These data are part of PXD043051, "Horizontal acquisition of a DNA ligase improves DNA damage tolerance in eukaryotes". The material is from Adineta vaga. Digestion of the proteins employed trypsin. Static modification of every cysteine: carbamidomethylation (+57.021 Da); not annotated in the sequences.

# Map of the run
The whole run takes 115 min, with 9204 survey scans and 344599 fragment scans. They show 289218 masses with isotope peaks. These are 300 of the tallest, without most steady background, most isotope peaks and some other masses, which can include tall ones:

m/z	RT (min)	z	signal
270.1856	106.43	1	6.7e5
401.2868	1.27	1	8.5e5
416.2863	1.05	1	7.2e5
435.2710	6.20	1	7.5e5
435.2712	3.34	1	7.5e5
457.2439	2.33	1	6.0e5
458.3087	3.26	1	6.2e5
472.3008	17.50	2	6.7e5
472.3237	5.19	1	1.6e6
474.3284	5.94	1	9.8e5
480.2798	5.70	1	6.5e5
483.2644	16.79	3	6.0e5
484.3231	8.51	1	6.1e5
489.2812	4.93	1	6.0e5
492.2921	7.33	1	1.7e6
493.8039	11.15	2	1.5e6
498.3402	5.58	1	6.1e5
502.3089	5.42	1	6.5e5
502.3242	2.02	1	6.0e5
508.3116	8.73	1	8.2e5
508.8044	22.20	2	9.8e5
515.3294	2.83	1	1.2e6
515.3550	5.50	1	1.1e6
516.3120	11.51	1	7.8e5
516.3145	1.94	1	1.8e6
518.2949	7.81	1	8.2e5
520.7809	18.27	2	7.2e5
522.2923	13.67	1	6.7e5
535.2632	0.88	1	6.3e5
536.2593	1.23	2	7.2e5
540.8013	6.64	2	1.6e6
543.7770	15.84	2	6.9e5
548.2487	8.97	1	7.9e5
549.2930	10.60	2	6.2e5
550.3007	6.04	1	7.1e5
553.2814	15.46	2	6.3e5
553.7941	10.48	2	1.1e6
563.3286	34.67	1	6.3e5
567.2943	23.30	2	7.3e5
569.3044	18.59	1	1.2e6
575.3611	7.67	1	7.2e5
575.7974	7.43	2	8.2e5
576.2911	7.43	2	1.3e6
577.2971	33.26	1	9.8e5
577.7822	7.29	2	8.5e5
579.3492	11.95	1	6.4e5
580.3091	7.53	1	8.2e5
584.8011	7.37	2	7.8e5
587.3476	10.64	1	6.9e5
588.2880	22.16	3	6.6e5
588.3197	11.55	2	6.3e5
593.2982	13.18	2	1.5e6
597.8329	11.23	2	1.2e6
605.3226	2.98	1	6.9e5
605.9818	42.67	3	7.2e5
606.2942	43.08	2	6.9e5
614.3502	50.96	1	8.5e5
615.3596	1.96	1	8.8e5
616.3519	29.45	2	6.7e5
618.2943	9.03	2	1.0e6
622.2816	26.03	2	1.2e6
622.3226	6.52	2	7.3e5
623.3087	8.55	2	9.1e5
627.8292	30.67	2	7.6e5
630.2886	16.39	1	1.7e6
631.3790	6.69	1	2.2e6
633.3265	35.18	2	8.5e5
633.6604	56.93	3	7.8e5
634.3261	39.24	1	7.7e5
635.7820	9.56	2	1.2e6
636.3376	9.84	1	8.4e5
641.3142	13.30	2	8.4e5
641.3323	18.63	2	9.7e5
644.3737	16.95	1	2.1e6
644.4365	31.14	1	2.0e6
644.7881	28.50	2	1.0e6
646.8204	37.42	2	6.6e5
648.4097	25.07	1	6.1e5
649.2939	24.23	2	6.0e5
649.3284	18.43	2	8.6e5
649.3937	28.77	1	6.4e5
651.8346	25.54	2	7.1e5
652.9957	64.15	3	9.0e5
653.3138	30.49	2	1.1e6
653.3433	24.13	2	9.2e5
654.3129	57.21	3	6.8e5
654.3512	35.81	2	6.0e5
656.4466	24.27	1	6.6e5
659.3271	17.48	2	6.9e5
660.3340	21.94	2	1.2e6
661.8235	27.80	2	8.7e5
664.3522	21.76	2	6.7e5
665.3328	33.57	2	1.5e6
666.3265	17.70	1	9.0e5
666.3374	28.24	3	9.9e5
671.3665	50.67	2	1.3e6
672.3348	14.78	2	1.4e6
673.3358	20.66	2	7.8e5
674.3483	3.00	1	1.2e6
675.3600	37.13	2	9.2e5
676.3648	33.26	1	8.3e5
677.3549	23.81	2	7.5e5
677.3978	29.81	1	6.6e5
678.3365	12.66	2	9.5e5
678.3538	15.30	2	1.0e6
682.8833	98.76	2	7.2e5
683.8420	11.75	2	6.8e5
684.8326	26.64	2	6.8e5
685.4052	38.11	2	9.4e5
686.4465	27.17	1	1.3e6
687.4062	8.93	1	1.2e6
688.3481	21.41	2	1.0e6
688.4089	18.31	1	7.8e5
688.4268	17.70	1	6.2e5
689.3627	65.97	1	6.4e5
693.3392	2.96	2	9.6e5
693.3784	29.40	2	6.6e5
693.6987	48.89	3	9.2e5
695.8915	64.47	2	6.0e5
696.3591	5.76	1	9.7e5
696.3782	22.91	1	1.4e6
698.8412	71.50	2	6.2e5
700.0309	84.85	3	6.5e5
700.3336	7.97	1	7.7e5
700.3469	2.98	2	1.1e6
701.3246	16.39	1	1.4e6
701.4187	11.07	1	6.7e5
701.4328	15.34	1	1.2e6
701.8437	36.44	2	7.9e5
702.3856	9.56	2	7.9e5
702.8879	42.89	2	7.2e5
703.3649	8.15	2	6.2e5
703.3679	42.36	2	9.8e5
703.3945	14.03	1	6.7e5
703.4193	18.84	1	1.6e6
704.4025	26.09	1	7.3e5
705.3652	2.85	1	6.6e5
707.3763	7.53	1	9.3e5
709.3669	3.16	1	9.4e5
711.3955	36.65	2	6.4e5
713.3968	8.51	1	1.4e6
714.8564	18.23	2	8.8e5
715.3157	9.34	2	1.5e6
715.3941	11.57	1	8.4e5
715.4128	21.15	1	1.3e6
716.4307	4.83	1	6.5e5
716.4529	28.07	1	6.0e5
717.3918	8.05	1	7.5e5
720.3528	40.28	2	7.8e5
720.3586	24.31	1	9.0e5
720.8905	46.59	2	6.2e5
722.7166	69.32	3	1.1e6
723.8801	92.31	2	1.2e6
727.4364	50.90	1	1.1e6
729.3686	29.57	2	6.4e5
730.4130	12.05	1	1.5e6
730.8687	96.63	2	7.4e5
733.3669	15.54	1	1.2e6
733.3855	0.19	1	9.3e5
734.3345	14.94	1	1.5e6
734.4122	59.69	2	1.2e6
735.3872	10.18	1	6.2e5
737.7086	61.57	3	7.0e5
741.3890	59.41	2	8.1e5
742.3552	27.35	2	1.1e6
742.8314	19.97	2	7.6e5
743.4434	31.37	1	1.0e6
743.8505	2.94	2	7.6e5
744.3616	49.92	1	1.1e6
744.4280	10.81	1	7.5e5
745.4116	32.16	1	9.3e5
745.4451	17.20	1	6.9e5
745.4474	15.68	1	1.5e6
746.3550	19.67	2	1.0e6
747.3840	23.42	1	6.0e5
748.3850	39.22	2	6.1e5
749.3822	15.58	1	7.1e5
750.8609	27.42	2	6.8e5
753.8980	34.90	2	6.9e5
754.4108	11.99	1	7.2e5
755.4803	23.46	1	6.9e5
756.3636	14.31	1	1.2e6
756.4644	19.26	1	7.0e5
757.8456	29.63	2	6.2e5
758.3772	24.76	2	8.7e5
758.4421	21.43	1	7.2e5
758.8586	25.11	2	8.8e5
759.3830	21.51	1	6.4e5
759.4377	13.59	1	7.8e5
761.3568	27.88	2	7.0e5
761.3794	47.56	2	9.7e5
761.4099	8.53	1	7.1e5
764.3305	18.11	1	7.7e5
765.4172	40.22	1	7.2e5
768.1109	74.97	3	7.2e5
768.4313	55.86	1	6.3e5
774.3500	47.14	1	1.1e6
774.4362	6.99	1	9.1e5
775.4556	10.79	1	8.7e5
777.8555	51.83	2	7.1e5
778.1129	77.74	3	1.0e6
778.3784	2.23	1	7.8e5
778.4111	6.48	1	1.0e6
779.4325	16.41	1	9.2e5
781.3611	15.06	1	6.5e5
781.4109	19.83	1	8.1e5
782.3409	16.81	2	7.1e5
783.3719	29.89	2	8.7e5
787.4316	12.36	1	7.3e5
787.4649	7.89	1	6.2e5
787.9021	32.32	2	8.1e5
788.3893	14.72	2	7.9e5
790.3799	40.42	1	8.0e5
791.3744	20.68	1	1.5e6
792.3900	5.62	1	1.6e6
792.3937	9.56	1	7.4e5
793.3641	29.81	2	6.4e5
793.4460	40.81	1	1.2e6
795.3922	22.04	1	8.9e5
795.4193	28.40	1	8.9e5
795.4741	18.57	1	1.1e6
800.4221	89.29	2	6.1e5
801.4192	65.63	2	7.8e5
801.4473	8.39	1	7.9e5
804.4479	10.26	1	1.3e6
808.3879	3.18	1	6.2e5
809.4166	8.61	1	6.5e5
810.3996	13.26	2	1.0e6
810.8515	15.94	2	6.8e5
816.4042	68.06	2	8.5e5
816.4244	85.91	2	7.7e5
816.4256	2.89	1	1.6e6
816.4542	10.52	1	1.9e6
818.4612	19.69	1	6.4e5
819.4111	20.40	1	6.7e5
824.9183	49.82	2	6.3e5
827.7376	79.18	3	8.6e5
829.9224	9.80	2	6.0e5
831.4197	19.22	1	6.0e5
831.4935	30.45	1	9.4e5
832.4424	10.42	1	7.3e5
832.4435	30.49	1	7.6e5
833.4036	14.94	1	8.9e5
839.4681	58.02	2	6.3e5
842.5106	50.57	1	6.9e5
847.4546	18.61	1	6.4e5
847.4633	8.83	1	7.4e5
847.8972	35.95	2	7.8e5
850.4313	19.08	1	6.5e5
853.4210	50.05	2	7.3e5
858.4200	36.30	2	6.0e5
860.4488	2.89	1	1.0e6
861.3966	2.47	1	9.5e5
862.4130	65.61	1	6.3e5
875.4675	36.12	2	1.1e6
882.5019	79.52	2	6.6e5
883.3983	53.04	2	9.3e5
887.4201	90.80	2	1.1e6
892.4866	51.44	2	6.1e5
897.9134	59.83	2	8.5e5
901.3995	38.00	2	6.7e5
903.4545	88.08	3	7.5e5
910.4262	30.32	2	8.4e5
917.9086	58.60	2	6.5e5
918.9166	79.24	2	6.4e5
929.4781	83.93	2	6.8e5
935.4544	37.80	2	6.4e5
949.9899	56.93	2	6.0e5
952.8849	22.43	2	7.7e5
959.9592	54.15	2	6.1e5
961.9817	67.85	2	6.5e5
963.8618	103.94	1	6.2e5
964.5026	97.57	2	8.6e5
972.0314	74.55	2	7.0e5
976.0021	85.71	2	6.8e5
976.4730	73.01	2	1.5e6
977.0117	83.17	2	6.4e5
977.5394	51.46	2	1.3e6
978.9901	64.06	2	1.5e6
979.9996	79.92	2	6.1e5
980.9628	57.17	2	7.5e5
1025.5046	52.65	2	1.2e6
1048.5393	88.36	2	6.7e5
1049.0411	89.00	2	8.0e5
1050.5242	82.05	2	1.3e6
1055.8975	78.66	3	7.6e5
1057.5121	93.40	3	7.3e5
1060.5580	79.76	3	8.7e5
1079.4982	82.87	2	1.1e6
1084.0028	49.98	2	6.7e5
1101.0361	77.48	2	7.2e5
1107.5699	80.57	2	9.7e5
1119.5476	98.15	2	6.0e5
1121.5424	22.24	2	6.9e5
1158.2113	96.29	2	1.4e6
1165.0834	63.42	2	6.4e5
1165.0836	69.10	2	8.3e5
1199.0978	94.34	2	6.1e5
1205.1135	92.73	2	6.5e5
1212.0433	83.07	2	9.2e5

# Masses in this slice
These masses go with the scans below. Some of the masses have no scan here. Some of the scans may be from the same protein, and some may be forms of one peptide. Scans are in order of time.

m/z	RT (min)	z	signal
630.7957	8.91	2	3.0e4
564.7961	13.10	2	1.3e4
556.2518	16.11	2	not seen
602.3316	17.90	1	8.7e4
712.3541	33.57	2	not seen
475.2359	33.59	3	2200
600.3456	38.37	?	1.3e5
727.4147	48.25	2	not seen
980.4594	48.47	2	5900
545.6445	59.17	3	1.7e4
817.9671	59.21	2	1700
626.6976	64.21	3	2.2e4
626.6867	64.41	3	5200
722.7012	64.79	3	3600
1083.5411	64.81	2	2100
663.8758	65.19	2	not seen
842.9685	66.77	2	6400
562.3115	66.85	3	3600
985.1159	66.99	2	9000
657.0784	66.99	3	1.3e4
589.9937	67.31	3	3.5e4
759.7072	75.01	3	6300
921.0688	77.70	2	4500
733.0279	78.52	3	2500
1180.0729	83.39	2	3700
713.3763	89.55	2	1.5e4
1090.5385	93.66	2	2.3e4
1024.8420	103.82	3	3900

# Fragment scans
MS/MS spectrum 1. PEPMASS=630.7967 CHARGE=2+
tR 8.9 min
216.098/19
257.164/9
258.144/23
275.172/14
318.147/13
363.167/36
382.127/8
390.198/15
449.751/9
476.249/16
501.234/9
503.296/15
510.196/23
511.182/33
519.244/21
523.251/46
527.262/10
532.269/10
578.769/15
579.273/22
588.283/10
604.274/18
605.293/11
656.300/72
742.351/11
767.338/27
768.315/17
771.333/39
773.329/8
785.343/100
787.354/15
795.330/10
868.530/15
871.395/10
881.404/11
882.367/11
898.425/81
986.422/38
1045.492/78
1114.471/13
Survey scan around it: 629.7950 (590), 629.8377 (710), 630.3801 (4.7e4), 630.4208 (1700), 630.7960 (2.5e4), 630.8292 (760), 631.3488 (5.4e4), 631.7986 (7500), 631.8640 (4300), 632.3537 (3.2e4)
Peaks accounted for: y2 (275.172), y3 (390.198), y4 (519.244), y5 (656.300), y6 (785.343), y7 (898.425), y8 (1045.492), y8²⁺ (523.251), b2 (216.098), b3 (363.167), b4 (476.249), b5 (605.293), b6 (742.351), b7 (871.395), b8 (986.422), b9 (1114.471), y2-NH3 (258.144), y4-H2O (501.234), y6-H2O (767.338), y6-NH3 (768.315), y7-NH3 (881.404), y9-NH3²⁺ (578.769), internal-HEDQ (510.196), internal-EHED (511.182), internal-FIEH (527.262)
Rank 1: SQFIEHEDQK
ID confidence: very strong
Protein: Nucleoporin Nup54 alpha-helical domain-containing protein (XAT740_LOCUS6654, A0A813XSX1, Adineta ricciae)

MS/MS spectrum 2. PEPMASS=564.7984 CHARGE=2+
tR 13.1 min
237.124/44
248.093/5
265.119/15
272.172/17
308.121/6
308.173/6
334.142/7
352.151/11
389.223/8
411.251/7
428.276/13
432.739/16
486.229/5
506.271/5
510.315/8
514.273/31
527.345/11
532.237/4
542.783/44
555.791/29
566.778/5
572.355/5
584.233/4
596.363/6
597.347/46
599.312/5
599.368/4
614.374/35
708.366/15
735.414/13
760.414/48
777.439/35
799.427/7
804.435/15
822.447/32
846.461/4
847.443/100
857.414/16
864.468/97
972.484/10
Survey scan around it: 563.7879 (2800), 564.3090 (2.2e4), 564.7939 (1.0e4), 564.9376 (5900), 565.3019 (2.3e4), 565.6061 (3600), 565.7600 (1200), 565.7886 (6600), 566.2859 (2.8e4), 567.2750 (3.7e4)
Peaks accounted for: y2 (272.172), y3 (428.276), y4 (527.345), y5 (614.374), y6 (777.439), y6²⁺ (389.223), y7 (864.468), y7²⁺ (432.739), y8²⁺ (514.273), b2 (265.119), b3 (352.151), b7 (857.414), y3-NH3 (411.251), y4-NH3 (510.315), y5-H2O (596.363), y5-NH3 (597.347), y6-NH3 (760.414), y7-H2O (846.461), y7-NH3 (847.443), b3-H2O (334.142), b5-H2O (584.233), a2 (237.124), precursor-H2O²⁺ (555.791), internal-YSVR (506.271)
Rank 1: TYSYSVRPR
ID confidence: very strong
Protein: Nucleoporin Nup54 alpha-helical domain-containing protein (XAT740_LOCUS6654, A0A813XSX1, Adineta ricciae)

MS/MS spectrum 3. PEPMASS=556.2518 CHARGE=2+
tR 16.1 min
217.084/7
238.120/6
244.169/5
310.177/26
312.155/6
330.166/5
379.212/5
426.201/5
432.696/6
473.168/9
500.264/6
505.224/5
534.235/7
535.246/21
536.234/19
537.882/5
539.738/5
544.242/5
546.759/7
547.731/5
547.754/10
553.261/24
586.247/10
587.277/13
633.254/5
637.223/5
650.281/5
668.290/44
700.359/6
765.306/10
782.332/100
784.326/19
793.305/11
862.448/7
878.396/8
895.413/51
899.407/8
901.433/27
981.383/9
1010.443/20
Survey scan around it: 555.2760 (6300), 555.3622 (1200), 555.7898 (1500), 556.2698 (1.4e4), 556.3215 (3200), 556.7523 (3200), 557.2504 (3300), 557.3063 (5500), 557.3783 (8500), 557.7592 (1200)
Peaks accounted for: y2 (310.177), y4 (553.261), y5 (668.290), y6 (782.332), y7 (895.413), y8 (1010.443), b2 (217.084), b3 (330.166), y4-H2O (535.246), y4-NH3 (536.234), y5-H2O (650.281), y6-NH3 (765.306), y7-NH3 (878.396), b3-H2O (312.155), b4-H2O (426.201), precursor-NH3²⁺ (547.731)
Rank 1: TDLNDQDYK
ID confidence: very strong
Protein: Nucleoporin Nup54 alpha-helical domain-containing protein (XAT740_LOCUS6654, A0A813XSX1, Adineta ricciae)

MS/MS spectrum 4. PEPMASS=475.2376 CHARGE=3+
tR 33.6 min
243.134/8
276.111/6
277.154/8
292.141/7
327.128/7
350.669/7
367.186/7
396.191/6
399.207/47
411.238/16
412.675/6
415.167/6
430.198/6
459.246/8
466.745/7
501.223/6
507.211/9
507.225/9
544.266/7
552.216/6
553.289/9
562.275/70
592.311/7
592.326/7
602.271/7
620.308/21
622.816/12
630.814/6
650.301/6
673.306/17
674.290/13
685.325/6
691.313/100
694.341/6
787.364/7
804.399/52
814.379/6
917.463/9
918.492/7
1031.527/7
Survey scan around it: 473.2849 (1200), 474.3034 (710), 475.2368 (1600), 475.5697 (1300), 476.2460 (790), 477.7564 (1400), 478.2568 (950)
Peaks accounted for: y3 (399.207), y4 (562.275), y5 (691.313), y6 (804.399), y7²⁺ (459.246), y8 (1031.527), y10²⁺ (630.814), b4 (507.225), b5 (620.308), y4-H2O (544.266), y5-H2O (673.306), y5-NH3 (674.290), y6-NH3 (787.364), a5 (592.311), internal-LE (243.134)
Rank 1: YQTNLLEYSHR
ID confidence: very strong
Protein: Nucleoporin Nup54 alpha-helical domain-containing protein (XAT740_LOCUS6654, A0A813XSX1, Adineta ricciae)

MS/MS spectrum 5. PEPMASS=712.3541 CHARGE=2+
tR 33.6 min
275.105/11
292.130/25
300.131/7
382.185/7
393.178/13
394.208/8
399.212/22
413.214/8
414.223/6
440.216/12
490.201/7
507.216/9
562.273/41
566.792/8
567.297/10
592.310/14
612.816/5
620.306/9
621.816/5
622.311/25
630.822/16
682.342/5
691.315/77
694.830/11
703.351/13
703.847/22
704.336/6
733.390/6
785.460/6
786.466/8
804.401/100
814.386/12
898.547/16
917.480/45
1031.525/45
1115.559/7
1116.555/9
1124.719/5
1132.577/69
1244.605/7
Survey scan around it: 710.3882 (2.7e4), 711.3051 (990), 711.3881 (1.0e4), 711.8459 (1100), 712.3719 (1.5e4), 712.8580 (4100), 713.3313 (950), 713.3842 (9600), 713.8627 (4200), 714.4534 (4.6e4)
Same neutral mass as scan 4, at another charge and at about the same time. The peaks in common include that scan's b4, b5, y3, y4, y5, y6, y8 and y10²⁺.
Peaks accounted for: y3 (399.212), y4 (562.273), y5 (691.315), y6 (804.401), y7 (917.480), y8 (1031.525), y9 (1132.577), y9²⁺ (566.792), y10²⁺ (630.822), b2 (292.130), b3 (393.178), b4 (507.216), b5 (620.306), b6 (733.390), y3-NH3 (382.185), y9-NH3 (1115.559), y10-H2O²⁺ (621.816), y10-NH3²⁺ (622.311), b2-NH3 (275.105), a5 (592.310), precursor-H2O²⁺ (703.351), precursor-NH3²⁺ (703.847), y9²⁺+i (567.297), y9-NH3+i (1116.555)
Rank 1: YQTNLLEYSHR
ID confidence: very strong
Protein: Nucleoporin Nup54 alpha-helical domain-containing protein (XAT740_LOCUS6654, A0A813XSX1, Adineta ricciae)

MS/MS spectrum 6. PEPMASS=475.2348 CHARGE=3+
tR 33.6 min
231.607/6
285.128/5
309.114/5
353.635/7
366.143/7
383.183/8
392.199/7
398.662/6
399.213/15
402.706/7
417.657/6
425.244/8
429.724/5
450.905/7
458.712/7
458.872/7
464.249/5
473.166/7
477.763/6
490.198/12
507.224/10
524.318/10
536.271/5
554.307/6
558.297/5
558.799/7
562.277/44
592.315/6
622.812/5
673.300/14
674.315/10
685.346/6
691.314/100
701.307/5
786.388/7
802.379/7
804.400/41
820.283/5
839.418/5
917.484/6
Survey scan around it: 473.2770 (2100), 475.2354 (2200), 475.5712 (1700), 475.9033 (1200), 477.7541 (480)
Same precursor as scan 4 and at about the same time. Recurring here: that scan's b4, y3, y4, y5 and y6.
Peaks accounted for: y3 (399.213), y4 (562.277), y5 (691.314), y6 (804.400), y6²⁺ (402.706), y7 (917.484), b4 (507.224), y6-H2O (786.388), b4-NH3 (490.198)
Rank 1: YQTNLLEYSHR
ID confidence: very strong
Protein: Nucleoporin Nup54 alpha-helical domain-containing protein (XAT740_LOCUS6654, A0A813XSX1, Adineta ricciae)

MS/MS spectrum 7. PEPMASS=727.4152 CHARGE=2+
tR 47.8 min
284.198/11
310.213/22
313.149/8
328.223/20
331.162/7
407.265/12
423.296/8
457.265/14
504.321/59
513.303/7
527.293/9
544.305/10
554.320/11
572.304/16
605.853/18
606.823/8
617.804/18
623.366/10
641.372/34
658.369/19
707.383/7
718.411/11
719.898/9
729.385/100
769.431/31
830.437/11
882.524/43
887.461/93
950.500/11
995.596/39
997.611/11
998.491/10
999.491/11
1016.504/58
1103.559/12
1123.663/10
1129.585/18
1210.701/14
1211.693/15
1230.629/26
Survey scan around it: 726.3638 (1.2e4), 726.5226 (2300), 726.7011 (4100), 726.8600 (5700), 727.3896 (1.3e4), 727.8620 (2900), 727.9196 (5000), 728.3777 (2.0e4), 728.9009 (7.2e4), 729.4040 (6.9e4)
Peaks accounted for: y3 (407.265), y4 (504.321), y5 (641.372), y6 (769.431), y7 (882.524), y8 (995.596), y9 (1123.663), y10 (1210.701), y10²⁺ (605.853), b4 (331.162), b6 (572.304), b9 (950.500), b4-H2O (313.149), a6 (544.305), precursor-H2O²⁺ (718.411)
Rank 1: ATASQLLQHPFLK
ID confidence: very strong
Protein: non-specific serine/threonine protein kinase (EDS130_LOCUS4628, A0A813SIR8, Adineta ricciae)

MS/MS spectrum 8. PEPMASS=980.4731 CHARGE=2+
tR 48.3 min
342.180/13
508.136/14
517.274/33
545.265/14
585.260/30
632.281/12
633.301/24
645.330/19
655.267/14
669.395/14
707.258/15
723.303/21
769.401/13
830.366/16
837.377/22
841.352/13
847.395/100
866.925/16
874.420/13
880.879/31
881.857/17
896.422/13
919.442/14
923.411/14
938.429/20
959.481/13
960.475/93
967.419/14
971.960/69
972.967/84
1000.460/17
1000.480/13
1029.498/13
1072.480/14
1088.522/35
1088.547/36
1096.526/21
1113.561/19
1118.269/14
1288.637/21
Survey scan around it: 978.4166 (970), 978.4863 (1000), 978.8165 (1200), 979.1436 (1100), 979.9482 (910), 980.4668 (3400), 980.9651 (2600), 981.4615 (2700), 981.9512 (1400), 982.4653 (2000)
Peaks accounted for: y4 (517.274), y7 (847.395), y8 (960.475), y9 (1088.522), y11 (1288.637), y15²⁺ (866.925), b3 (342.180), b5 (585.260), b9 (1000.460), b10 (1113.561), y7-NH3 (830.366), b6-NH3 (655.267), b10-NH3 (1096.526), precursor-NH3²⁺ (971.960)
Rank 1: NLNNESSIQLNTDDLNR
ID confidence: very strong
Protein: HP domain-containing protein (VCS650_LOCUS4791, A0A813TSL2, Adineta steineri)

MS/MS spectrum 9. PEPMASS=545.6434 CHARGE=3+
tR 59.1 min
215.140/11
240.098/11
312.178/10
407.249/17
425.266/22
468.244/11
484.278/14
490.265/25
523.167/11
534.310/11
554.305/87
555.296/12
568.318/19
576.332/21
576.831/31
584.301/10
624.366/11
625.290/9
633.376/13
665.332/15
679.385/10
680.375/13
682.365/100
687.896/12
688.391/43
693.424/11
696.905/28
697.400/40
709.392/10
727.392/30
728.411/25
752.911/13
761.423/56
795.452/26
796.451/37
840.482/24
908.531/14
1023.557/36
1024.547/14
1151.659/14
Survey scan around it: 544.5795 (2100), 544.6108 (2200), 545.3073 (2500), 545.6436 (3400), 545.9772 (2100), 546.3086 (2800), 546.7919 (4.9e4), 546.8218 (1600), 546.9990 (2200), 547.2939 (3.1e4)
Peaks accounted for: y2 (312.178), y3 (425.266), y4 (554.305), y5 (682.365), y6 (795.452), y7 (908.531), y8 (1023.557), y9 (1151.659), y9²⁺ (576.332), y11²⁺ (696.905), y12²⁺ (761.423), b4 (484.278), b6 (727.392), b7 (840.482), y3-H2O (407.249), y5-NH3 (665.332), y10-NH3²⁺ (624.366), y11-H2O²⁺ (687.896), y11-NH3²⁺ (688.391), y12-NH3²⁺ (752.911), b6-H2O (709.392), a2 (215.140), y9²⁺+i (576.831), y11²⁺+i (697.400)
Rank 1: IEQIKDILQEIHR
ID confidence: very strong
Protein: Nucleoporin Nup54 alpha-helical domain-containing protein (XAT740_LOCUS6654, A0A813XSX1, Adineta ricciae)

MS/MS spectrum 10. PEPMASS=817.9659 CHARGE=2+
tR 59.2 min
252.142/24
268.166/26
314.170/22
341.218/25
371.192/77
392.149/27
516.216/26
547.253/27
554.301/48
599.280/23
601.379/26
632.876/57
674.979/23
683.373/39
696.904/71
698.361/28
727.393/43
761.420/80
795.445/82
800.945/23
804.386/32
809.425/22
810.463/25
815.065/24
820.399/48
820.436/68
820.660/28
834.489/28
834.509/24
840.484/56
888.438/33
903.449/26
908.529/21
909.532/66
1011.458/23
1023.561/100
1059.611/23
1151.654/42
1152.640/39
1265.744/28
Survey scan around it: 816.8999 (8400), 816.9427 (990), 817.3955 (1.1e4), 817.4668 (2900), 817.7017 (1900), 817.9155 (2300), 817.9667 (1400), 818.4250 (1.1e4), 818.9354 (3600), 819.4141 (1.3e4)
Same neutral mass as scan 9, at another charge and at about the same time. Recurring here: that scan's b7, y4, y6, y7, y8, y9, y11²⁺ and y12²⁺.
Peaks accounted for: y4 (554.301), y6 (795.445), y7 (908.529), y8 (1023.561), y9 (1151.654), y10²⁺ (632.876), y11²⁺ (696.904), y12²⁺ (761.420), b3 (371.192), b6 (727.393), b7 (840.484)
Rank 1: IEQIKDILQEIHR
ID confidence: very strong
Protein: Nucleoporin Nup54 alpha-helical domain-containing protein (XAT740_LOCUS6654, A0A813XSX1, Adineta ricciae)

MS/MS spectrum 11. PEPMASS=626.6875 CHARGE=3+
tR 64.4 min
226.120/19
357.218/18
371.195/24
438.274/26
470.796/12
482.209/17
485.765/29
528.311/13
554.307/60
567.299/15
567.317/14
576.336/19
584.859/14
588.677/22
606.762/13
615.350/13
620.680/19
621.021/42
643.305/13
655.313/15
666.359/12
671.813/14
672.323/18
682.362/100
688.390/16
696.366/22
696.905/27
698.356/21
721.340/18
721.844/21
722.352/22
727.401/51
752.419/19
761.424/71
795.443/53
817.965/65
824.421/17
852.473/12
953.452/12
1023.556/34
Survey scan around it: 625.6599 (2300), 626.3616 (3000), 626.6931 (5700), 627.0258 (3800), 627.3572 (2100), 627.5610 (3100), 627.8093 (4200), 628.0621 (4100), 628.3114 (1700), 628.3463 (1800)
Against scan 10, this peptide measures about 243.12 Da heavier. The peaks in common include scan 10's y4, y6, y8, y11²⁺ and y12²⁺.
Peaks accounted for: y4 (554.307), y5 (682.362), y6 (795.443), y8 (1023.556), y9²⁺ (576.336), y11²⁺ (696.905), y12²⁺ (761.424), y13²⁺ (817.965), b3 (357.218), b6 (727.401), b8²⁺ (485.765), b14²⁺ (852.473), y9-H2O²⁺ (567.317), y11-NH3²⁺ (688.390), y12-H2O²⁺ (752.419), b2-H2O (226.120), precursor-H2O³⁺ (620.680), precursor-NH3³⁺ (621.021), internal-IEQ (371.195)
Rank 1: DKIEQIKDILQEIHR
ID confidence: very strong
Protein: Nucleoporin Nup54 alpha-helical domain-containing protein (XAT740_LOCUS6654, A0A813XSX1, Adineta ricciae)

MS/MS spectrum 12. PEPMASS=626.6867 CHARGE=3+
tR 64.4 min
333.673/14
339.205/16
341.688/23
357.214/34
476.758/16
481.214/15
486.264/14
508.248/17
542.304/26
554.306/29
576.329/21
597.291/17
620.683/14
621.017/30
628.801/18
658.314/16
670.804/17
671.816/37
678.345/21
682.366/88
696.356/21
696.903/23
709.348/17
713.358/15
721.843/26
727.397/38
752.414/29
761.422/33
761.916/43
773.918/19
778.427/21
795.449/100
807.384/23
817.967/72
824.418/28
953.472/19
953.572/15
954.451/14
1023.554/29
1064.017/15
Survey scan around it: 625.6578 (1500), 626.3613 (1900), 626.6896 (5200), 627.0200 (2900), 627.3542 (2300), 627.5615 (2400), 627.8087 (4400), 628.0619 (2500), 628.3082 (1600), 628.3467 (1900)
Same precursor as scan 11 and at about the same time. Shared peaks include that scan's y4, y5, y6, y8, y9²⁺, y11²⁺, y12²⁺ and y13²⁺.
Peaks accounted for: y4 (554.306), y5 (682.366), y5²⁺ (341.688), y6 (795.449), y8 (1023.554), y9²⁺ (576.329), y11²⁺ (696.903), y12²⁺ (761.422), y13²⁺ (817.967), b3 (357.214), b4 (486.264), b6 (727.397), b9²⁺ (542.304), y6-NH3 (778.427), y12-H2O²⁺ (752.414), b3-H2O (339.205), b5-NH3 (597.291), b8-H2O²⁺ (476.758), precursor-H2O³⁺ (620.683), precursor-NH3³⁺ (621.017)
Rank 1: DKIEQIKDILQEIHR
ID confidence: very strong
Protein: Nucleoporin Nup54 alpha-helical domain-containing protein (XAT740_LOCUS6654, A0A813XSX1, Adineta ricciae)

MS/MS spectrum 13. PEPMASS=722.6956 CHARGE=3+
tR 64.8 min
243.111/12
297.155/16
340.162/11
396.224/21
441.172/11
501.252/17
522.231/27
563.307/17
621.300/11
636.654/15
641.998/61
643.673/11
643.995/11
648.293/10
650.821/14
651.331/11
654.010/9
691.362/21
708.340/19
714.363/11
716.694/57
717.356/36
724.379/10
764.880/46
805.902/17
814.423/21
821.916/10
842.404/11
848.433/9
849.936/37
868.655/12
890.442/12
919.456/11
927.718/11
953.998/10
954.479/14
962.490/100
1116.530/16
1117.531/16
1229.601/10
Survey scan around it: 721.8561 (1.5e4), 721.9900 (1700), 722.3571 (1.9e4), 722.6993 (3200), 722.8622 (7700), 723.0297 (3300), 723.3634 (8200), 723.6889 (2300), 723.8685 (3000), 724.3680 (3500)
Peaks accounted for: y5 (563.307), y6 (691.362), y8²⁺ (501.252), y9 (1116.530), y10 (1229.601), y11²⁺ (650.821), y12²⁺ (708.340), y13²⁺ (764.880), y14²⁺ (814.423), y15²⁺ (849.936), y17²⁺ (962.490), y17³⁺ (641.998), b2 (243.111), b3 (340.162), y14-NH3²⁺ (805.902), b5-NH3 (522.231), b6-NH3 (621.300), b8-H2O (848.433), b9-H2O (919.456), precursor-H2O³⁺ (716.694), internal-PQA (297.155), internal-PQAV (396.224), y9+i (1117.531)
Rank 1: QNPQAVIDALDFYQHAAHK
ID confidence: very strong
Protein: a variant or close relative of non-specific serine/threonine protein kinase (EDS130_LOCUS4628, A0A813SIR8, Adineta ricciae)

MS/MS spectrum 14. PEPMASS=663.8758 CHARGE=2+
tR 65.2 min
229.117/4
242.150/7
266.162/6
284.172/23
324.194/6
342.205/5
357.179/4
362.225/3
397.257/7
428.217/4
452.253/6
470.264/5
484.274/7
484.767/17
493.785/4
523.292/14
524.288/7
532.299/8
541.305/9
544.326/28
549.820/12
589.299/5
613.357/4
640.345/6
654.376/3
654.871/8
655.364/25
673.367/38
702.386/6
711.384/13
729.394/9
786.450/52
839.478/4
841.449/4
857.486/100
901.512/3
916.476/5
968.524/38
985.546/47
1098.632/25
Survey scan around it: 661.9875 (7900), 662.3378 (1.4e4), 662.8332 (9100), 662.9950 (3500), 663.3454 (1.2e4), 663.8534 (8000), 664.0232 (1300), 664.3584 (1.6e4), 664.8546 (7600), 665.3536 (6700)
Peaks accounted for: y2 (284.172), y3 (397.257), y4 (544.326), y5 (673.367), y6 (786.450), y7 (857.486), y8 (985.546), y9 (1098.632), y9²⁺ (549.820), b2 (229.117), b3 (342.205), b4 (470.264), b5 (541.305), b6 (654.376), y2-H2O (266.162), y7-H2O (839.478), y8-NH3 (968.524), y8-H2O²⁺ (484.274), y8-NH3²⁺ (484.767), b3-H2O (324.194), b4-H2O (452.253), b5-H2O (523.292), precursor-H2O²⁺ (654.871), precursor-NH3²⁺ (655.364), internal-LQ (242.150)
Rank 1: EVLQALEFLHK
ID confidence: very strong
Protein: non-specific serine/threonine protein kinase (EDS130_LOCUS4628, A0A813SIR8, Adineta ricciae)

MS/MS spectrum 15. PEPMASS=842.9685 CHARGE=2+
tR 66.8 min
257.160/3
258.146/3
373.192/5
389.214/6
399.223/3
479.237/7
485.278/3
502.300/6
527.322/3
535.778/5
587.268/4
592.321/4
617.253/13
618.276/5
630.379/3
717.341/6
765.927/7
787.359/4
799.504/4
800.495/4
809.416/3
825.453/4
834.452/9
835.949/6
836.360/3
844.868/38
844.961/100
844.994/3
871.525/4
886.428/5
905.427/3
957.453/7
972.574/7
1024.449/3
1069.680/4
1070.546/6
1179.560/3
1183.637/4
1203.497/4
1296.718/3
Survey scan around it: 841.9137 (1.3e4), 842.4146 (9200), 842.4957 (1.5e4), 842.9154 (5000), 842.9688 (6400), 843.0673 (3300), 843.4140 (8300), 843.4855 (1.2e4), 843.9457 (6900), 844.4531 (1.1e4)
Peaks accounted for: y3 (389.214), y4 (502.300), y7 (799.504), b5 (617.253), b7 (787.359), b8 (886.428), b9²⁺ (479.237), b10 (1070.546), b10²⁺ (535.778), b11 (1183.637), b11²⁺ (592.321), b12 (1296.718), y2-H2O (257.160), y2-NH3 (258.146), precursor-NH3²⁺ (834.452)
Rank 1: TRDEDGLVALIINQK
ID confidence: very strong
Protein: Nucleoporin Nup54 alpha-helical domain-containing protein (XAT740_LOCUS6654, A0A813XSX1, Adineta ricciae)

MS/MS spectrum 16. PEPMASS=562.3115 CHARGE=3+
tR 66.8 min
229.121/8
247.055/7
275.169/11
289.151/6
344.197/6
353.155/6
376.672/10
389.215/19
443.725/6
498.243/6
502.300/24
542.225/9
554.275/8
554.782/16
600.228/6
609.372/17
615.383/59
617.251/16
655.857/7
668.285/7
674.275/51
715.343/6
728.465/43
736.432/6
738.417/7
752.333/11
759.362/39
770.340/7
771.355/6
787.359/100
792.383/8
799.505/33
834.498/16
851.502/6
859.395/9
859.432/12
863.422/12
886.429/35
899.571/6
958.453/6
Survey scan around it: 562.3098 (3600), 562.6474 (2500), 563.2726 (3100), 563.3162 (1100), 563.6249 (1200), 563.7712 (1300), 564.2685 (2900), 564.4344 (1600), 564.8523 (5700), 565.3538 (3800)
Same neutral mass as scan 15, in a different charge state and at about the same time. The peaks in common include that scan's b5, b7, b8, y3, y4 and y7.
Peaks accounted for: y2 (275.169), y3 (389.215), y4 (502.300), y5 (615.383), y6 (728.465), y7 (799.505), b5 (617.251), b6 (674.275), b7 (787.359), b8 (886.429), b5-NH3 (600.228), b7-NH3 (770.340), a7 (759.362)
Rank 1: TRDEDGLVALIINQK
ID confidence: very strong
Protein: Nucleoporin Nup54 alpha-helical domain-containing protein (XAT740_LOCUS6654, A0A813XSX1, Adineta ricciae)

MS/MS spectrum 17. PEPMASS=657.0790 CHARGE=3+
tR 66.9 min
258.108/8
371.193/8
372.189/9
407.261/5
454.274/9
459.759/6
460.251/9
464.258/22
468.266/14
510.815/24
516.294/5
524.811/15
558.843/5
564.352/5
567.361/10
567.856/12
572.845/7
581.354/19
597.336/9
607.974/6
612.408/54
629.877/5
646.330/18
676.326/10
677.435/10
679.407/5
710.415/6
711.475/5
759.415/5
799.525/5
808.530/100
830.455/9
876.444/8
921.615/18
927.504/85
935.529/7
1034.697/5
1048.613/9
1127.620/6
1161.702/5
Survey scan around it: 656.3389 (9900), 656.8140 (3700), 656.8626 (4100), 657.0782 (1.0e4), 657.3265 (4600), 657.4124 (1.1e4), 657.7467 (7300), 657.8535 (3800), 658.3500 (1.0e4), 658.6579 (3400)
Peaks accounted for: y6 (612.408), y7 (711.475), y8 (808.530), y9 (921.615), y10 (1034.697), y15²⁺ (799.525), b3 (372.189), b5 (597.336), b8 (935.529), b8²⁺ (468.266), b9 (1048.613), b9²⁺ (524.811), b10 (1161.702), b10²⁺ (581.354), b11²⁺ (629.877), b12²⁺ (679.407), b8-NH3²⁺ (459.759), b9-NH3²⁺ (516.294), b10-NH3²⁺ (572.845), internal-PKPQL (564.352), internal-PKPQLL (677.435)
Rank 1: KENPKPQLLLPVPLVGVK
ID confidence: strong
Protein: Nucleoporin Nup54 alpha-helical domain-containing protein (XAT740_LOCUS6654, A0A813XSX1, Adineta ricciae)

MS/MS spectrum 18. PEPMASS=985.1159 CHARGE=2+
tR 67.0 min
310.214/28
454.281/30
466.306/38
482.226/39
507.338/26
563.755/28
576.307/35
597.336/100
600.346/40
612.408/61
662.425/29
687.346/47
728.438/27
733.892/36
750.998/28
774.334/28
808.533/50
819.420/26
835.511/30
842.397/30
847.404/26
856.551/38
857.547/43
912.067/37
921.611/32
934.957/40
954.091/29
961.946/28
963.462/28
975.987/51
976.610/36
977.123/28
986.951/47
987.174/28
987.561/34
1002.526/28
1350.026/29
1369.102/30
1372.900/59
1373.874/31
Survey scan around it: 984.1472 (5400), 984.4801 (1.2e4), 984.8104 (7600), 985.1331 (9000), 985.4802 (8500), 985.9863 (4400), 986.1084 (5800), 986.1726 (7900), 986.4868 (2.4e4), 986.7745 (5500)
The same neutral mass as scan 17, at another charge and at about the same time. Recurring here: that scan's b5, y6, y8 and y9.
Peaks accounted for: y6 (612.408), y8 (808.533), y9 (921.611), y13 (1372.900), y14²⁺ (750.998), y16²⁺ (856.551), b5 (597.336), b17²⁺ (912.067), precursor-NH3²⁺ (976.610), internal-LPV (310.214), internal-PLVGV (466.306), internal-PQLLLP (662.425)
Rank 1: KENPKPQLLLPVPLVGVK
ID confidence: strong
Protein: Nucleoporin Nup54 alpha-helical domain-containing protein (XAT740_LOCUS6654, A0A813XSX1, Adineta ricciae)

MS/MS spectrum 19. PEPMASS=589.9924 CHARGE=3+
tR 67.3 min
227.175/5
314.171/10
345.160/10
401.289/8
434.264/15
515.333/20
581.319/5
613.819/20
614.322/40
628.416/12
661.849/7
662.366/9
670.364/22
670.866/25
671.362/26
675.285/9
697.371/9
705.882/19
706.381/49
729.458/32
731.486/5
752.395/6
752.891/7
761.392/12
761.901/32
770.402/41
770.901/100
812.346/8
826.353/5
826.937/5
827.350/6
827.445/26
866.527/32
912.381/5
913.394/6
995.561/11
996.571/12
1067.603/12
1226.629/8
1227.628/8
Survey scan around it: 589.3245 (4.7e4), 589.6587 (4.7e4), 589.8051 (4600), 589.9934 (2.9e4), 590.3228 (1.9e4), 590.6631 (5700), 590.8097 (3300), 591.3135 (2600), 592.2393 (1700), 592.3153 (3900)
Peaks accounted for: no assignments
Rank 1: unidentified

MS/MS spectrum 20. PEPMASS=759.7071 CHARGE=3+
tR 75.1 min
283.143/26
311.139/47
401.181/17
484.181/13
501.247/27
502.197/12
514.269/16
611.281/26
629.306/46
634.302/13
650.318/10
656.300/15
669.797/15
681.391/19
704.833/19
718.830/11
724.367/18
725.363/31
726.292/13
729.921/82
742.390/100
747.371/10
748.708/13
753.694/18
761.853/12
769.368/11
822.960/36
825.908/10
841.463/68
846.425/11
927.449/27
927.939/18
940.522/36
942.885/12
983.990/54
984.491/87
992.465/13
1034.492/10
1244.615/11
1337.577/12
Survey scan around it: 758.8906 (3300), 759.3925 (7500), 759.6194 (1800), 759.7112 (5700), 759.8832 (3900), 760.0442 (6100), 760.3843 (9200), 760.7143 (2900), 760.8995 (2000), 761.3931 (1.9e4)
Peaks accounted for: no assignments
Rank 1: unidentified

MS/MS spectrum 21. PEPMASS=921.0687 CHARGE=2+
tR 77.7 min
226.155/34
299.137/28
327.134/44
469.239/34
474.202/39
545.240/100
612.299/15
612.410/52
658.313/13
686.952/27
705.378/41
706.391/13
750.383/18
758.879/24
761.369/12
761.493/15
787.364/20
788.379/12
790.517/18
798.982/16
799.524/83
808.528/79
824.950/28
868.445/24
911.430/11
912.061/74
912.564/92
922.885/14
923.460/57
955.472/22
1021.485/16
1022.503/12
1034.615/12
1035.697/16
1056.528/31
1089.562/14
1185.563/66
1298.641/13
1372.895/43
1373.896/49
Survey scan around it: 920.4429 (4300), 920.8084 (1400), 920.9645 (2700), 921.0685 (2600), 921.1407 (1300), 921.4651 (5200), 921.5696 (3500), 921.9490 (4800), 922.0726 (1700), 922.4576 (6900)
Compared with scan 17, the neutral mass is about 128.09 Da lighter. Shared peaks include scan 17's y6, y8 and y15²⁺. Moved by the same mass: that scan's b5 to 469.239 (b4 here).
Peaks accounted for: y6 (612.410), y8 (808.528), y13 (1372.895), y13²⁺ (686.952), y15²⁺ (799.524), b4 (469.239), precursor-H2O²⁺ (912.061), precursor-NH3²⁺ (912.564), y13+i (1373.896)
Rank 1: ENPKPQLLLPVPLVGVK
ID confidence: strong
Protein: Nucleoporin Nup54 alpha-helical domain-containing protein (XAT740_LOCUS6654, A0A813XSX1, Adineta ricciae)
Further peaks fit a co-eluting peptide: YYFAIETSYGTTADLK, 2+, precursor 921.95. Ions: b2 (327.134), b3 (474.202), b4 (545.240), y7 (705.378), b6 (787.364), y8 (868.445), y9 (955.472), y10 (1056.528), y11 (1185.563), y12 (1298.641)

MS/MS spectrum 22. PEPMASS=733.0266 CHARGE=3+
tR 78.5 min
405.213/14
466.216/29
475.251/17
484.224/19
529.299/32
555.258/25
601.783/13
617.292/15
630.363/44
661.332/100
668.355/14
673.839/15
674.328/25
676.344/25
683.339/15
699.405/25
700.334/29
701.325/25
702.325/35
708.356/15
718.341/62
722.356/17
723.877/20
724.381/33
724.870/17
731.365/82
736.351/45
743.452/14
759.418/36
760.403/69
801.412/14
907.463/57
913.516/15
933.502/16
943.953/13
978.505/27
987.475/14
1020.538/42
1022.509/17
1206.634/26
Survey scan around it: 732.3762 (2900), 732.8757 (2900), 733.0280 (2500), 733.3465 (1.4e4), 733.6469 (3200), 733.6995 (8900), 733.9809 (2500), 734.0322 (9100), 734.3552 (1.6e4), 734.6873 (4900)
Peaks accounted for: y4 (475.251), y5 (661.332), y6 (760.403), y7 (907.463), y8 (978.505), y13²⁺ (731.365), b3 (405.213), b6 (736.351), b9 (987.475), y12-H2O²⁺ (673.839), y12-NH3²⁺ (674.328), y13-H2O²⁺ (722.356), b5-H2O (617.292), b6-H2O (718.341), a6 (708.356), internal-PPGMT (484.224), internal-PPGMTA (555.258)
Rank 1: QYLETTPPGMTAFVWEQAK
ID confidence: strong
Protein: Nucleoporin Nup54 alpha-helical domain-containing protein (XAT740_LOCUS6654, A0A813XSX1, Adineta ricciae)

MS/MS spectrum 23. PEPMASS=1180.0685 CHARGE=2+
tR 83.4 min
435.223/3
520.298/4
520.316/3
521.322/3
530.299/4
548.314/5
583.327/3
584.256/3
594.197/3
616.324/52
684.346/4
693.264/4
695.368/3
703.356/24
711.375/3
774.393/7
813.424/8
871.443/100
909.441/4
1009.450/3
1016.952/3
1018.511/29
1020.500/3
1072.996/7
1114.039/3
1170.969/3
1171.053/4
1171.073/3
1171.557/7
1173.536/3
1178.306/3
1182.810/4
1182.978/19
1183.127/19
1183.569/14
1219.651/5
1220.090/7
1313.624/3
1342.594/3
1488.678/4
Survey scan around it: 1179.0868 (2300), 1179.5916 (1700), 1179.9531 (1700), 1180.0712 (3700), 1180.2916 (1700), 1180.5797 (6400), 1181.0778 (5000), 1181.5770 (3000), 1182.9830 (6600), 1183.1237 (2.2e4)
Peaks accounted for: y5 (616.324), y8 (871.443), y9 (1018.511), y18²⁺ (1072.996), b5 (548.314), b6 (711.375), b12 (1488.678), b5-H2O (530.299), b8-NH3 (909.441), a5 (520.316), precursor-H2O²⁺ (1171.053), precursor-NH3²⁺ (1171.557), internal-TIGY (435.223)
Rank 1: LTIGYYTNDNWFSPAPACIR
ID confidence: strong
Protein: Amidase (XAT740_LOCUS29387, A0A815EJ39, Adineta ricciae)

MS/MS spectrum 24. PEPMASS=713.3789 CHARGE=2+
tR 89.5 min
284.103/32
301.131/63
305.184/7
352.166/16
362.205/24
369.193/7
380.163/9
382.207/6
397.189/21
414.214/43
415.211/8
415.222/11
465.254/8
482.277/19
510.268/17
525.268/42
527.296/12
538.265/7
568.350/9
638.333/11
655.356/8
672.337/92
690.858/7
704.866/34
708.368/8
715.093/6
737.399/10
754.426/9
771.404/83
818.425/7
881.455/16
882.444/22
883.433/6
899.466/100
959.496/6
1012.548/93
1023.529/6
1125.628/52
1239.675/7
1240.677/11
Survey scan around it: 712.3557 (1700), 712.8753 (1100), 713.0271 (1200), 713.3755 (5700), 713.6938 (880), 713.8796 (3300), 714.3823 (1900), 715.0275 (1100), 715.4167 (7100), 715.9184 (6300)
Peaks accounted for: y3 (305.184), y4 (362.205), y5 (525.268), y6 (672.337), y7 (771.404), y8 (899.466), y9 (1012.548), y10 (1125.628), y11 (1239.675), b2 (301.131), b3 (414.214), b4 (527.296), b5 (655.356), b6 (754.426), y8-H2O (881.455), y8-NH3 (882.444), b2-NH3 (284.103), b3-NH3 (397.189), b4-NH3 (510.268), b5-NH3 (638.333), b6-NH3 (737.399), precursor-NH3²⁺ (704.866), internal-QVFY (538.265)
Rank 1: WNILQVFYGTGK
ID confidence: very strong
Protein: Nucleoporin Nup54 alpha-helical domain-containing protein (XAT740_LOCUS6654, A0A813XSX1, Adineta ricciae)

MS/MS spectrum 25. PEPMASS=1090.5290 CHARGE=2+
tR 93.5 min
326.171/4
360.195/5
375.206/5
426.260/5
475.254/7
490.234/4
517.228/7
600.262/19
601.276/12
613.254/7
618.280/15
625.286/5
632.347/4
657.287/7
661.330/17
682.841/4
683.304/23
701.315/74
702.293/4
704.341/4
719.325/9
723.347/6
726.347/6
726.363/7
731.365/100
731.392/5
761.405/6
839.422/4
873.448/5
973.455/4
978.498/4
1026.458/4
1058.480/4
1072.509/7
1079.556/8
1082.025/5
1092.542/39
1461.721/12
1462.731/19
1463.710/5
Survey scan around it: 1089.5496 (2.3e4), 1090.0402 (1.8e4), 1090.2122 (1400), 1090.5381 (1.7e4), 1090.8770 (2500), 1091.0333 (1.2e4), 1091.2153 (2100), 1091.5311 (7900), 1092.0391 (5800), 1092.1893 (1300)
Against scan 22, the neutral mass is about 17.01 Da lighter. Shared peaks include that scan's y4, y5, y8 and y13²⁺. Shifted by that mass: that scan's b6 to 719.325.
Peaks accounted for: y4 (475.254), y5 (661.330), y8 (978.498), y9 (1079.556), y12²⁺ (682.841), y13 (1461.721), y13²⁺ (731.365), b4 (517.228), b5 (618.280), b6 (719.325), b5-H2O (600.262), b6-H2O (701.315), b6-NH3 (702.293), a3 (360.195), precursor-NH3²⁺ (1082.025), y13+i (1462.731)
Rank 1: (pyro)-QYLETTPPGMTAFVWEQAK
ID confidence: strong
Protein: Nucleoporin Nup54 alpha-helical domain-containing protein (XAT740_LOCUS6654, A0A813XSX1, Adineta ricciae)

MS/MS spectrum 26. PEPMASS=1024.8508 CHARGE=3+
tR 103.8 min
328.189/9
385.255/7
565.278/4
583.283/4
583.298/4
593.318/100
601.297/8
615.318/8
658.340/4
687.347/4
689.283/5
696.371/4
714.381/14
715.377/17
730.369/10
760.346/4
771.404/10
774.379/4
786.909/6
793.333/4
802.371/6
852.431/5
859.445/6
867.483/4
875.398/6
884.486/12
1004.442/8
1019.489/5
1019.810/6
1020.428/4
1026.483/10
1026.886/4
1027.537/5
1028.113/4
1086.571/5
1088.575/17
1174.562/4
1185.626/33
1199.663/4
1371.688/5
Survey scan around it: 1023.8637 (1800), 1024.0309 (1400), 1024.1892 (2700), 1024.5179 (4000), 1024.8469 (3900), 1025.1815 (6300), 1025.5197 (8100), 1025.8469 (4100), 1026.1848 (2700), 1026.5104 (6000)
Peaks accounted for: y3 (385.255), y6 (715.377), y9 (1088.575), y10 (1185.626), y10²⁺ (593.318), y12 (1371.688), b3 (328.189), b5 (601.297), b6 (714.381), b7 (771.404), b8 (884.486), b10 (1086.571), b11 (1199.663), b5-H2O (583.283), b6-H2O (696.371)
Rank 1: VDIWSLGIMAIEMIEGEPPYLNESPLR
ID confidence: strong
Protein: non-specific serine/threonine protein kinase (EDS130_LOCUS4628, A0A813SIR8, Adineta ricciae)

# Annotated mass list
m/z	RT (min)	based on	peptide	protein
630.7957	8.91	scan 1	SQFIEHEDQK	Nucleoporin Nup54 alpha-helical domain-containing protein (A0A813XSX1)
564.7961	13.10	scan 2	TYSYSVRPR	Nucleoporin Nup54 alpha-helical domain-containing protein (A0A813XSX1)
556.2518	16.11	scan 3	TDLNDQDYK	Nucleoporin Nup54 alpha-helical domain-containing protein (A0A813XSX1)
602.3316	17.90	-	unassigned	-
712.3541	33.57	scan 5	YQTNLLEYSHR	Nucleoporin Nup54 alpha-helical domain-containing protein (A0A813XSX1)
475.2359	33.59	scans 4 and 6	YQTNLLEYSHR	Nucleoporin Nup54 alpha-helical domain-containing protein (A0A813XSX1)
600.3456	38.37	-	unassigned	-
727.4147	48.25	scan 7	ATASQLLQHPFLK	non-specific serine/threonine protein kinase (A0A813SIR8)
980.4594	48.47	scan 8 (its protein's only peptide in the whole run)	NLNNESSIQLNTDDLNR	HP domain-containing protein (A0A813TSL2) (rests on one peptide)
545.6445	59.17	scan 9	IEQIKDILQEIHR	Nucleoporin Nup54 alpha-helical domain-containing protein (A0A813XSX1)
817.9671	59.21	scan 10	IEQIKDILQEIHR	Nucleoporin Nup54 alpha-helical domain-containing protein (A0A813XSX1)
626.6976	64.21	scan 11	DKIEQIKDILQEIHR	Nucleoporin Nup54 alpha-helical domain-containing protein (A0A813XSX1)
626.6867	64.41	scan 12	DKIEQIKDILQEIHR	Nucleoporin Nup54 alpha-helical domain-containing protein (A0A813XSX1)
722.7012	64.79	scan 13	QNPQAVIDALDFYQHAAHK	a variant or close relative of non-specific serine/threonine protein kinase (A0A813SIR8)
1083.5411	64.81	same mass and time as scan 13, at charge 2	QNPQAVIDALDFYQHAAHK	a variant or close relative of non-specific serine/threonine protein kinase (A0A813SIR8)
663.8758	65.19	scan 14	EVLQALEFLHK	non-specific serine/threonine protein kinase (A0A813SIR8)
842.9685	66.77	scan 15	TRDEDGLVALIINQK	Nucleoporin Nup54 alpha-helical domain-containing protein (A0A813XSX1)
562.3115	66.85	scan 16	TRDEDGLVALIINQK	Nucleoporin Nup54 alpha-helical domain-containing protein (A0A813XSX1)
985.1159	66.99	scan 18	KENPKPQLLLPVPLVGVK	Nucleoporin Nup54 alpha-helical domain-containing protein (A0A813XSX1)
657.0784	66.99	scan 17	KENPKPQLLLPVPLVGVK	Nucleoporin Nup54 alpha-helical domain-containing protein (A0A813XSX1)
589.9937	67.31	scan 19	unassigned	-
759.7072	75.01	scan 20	unassigned	-
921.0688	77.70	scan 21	ENPKPQLLLPVPLVGVK	Nucleoporin Nup54 alpha-helical domain-containing protein (A0A813XSX1)
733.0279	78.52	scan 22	QYLETTPPGMTAFVWEQAK	Nucleoporin Nup54 alpha-helical domain-containing protein (A0A813XSX1)
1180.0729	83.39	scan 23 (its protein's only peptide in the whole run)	LTIGYYTNDNWFSPAPACIR	Amidase (A0A815EJ39) (rests on one peptide)
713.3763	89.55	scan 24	WNILQVFYGTGK	Nucleoporin Nup54 alpha-helical domain-containing protein (A0A813XSX1)
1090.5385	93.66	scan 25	(pyro)-QYLETTPPGMTAFVWEQAK	Nucleoporin Nup54 alpha-helical domain-containing protein (A0A813XSX1)
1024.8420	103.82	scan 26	VDIWSLGIMAIEMIEGEPPYLNESPLR	non-specific serine/threonine protein kinase (A0A813SIR8)

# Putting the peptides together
- Scans 1, 2, 3, 4, 5, 6, 9, 10, 11, 12, 15, 16, 17, 18, 21, 22, 24 and 25: 11 peptides of Nucleoporin Nup54 alpha-helical domain-containing protein (XAT740_LOCUS6654, A0A813XSX1, Adineta ricciae). These scans cover residues 211-222, 243-266, 368-413, 421-430, 457-467 and 546-560 of its 587 residues.
- Scans 7, 13, 14 and 26: 4 peptides of non-specific serine/threonine protein kinase (EDS130_LOCUS4628, A0A813SIR8, Adineta ricciae) or of its close relatives.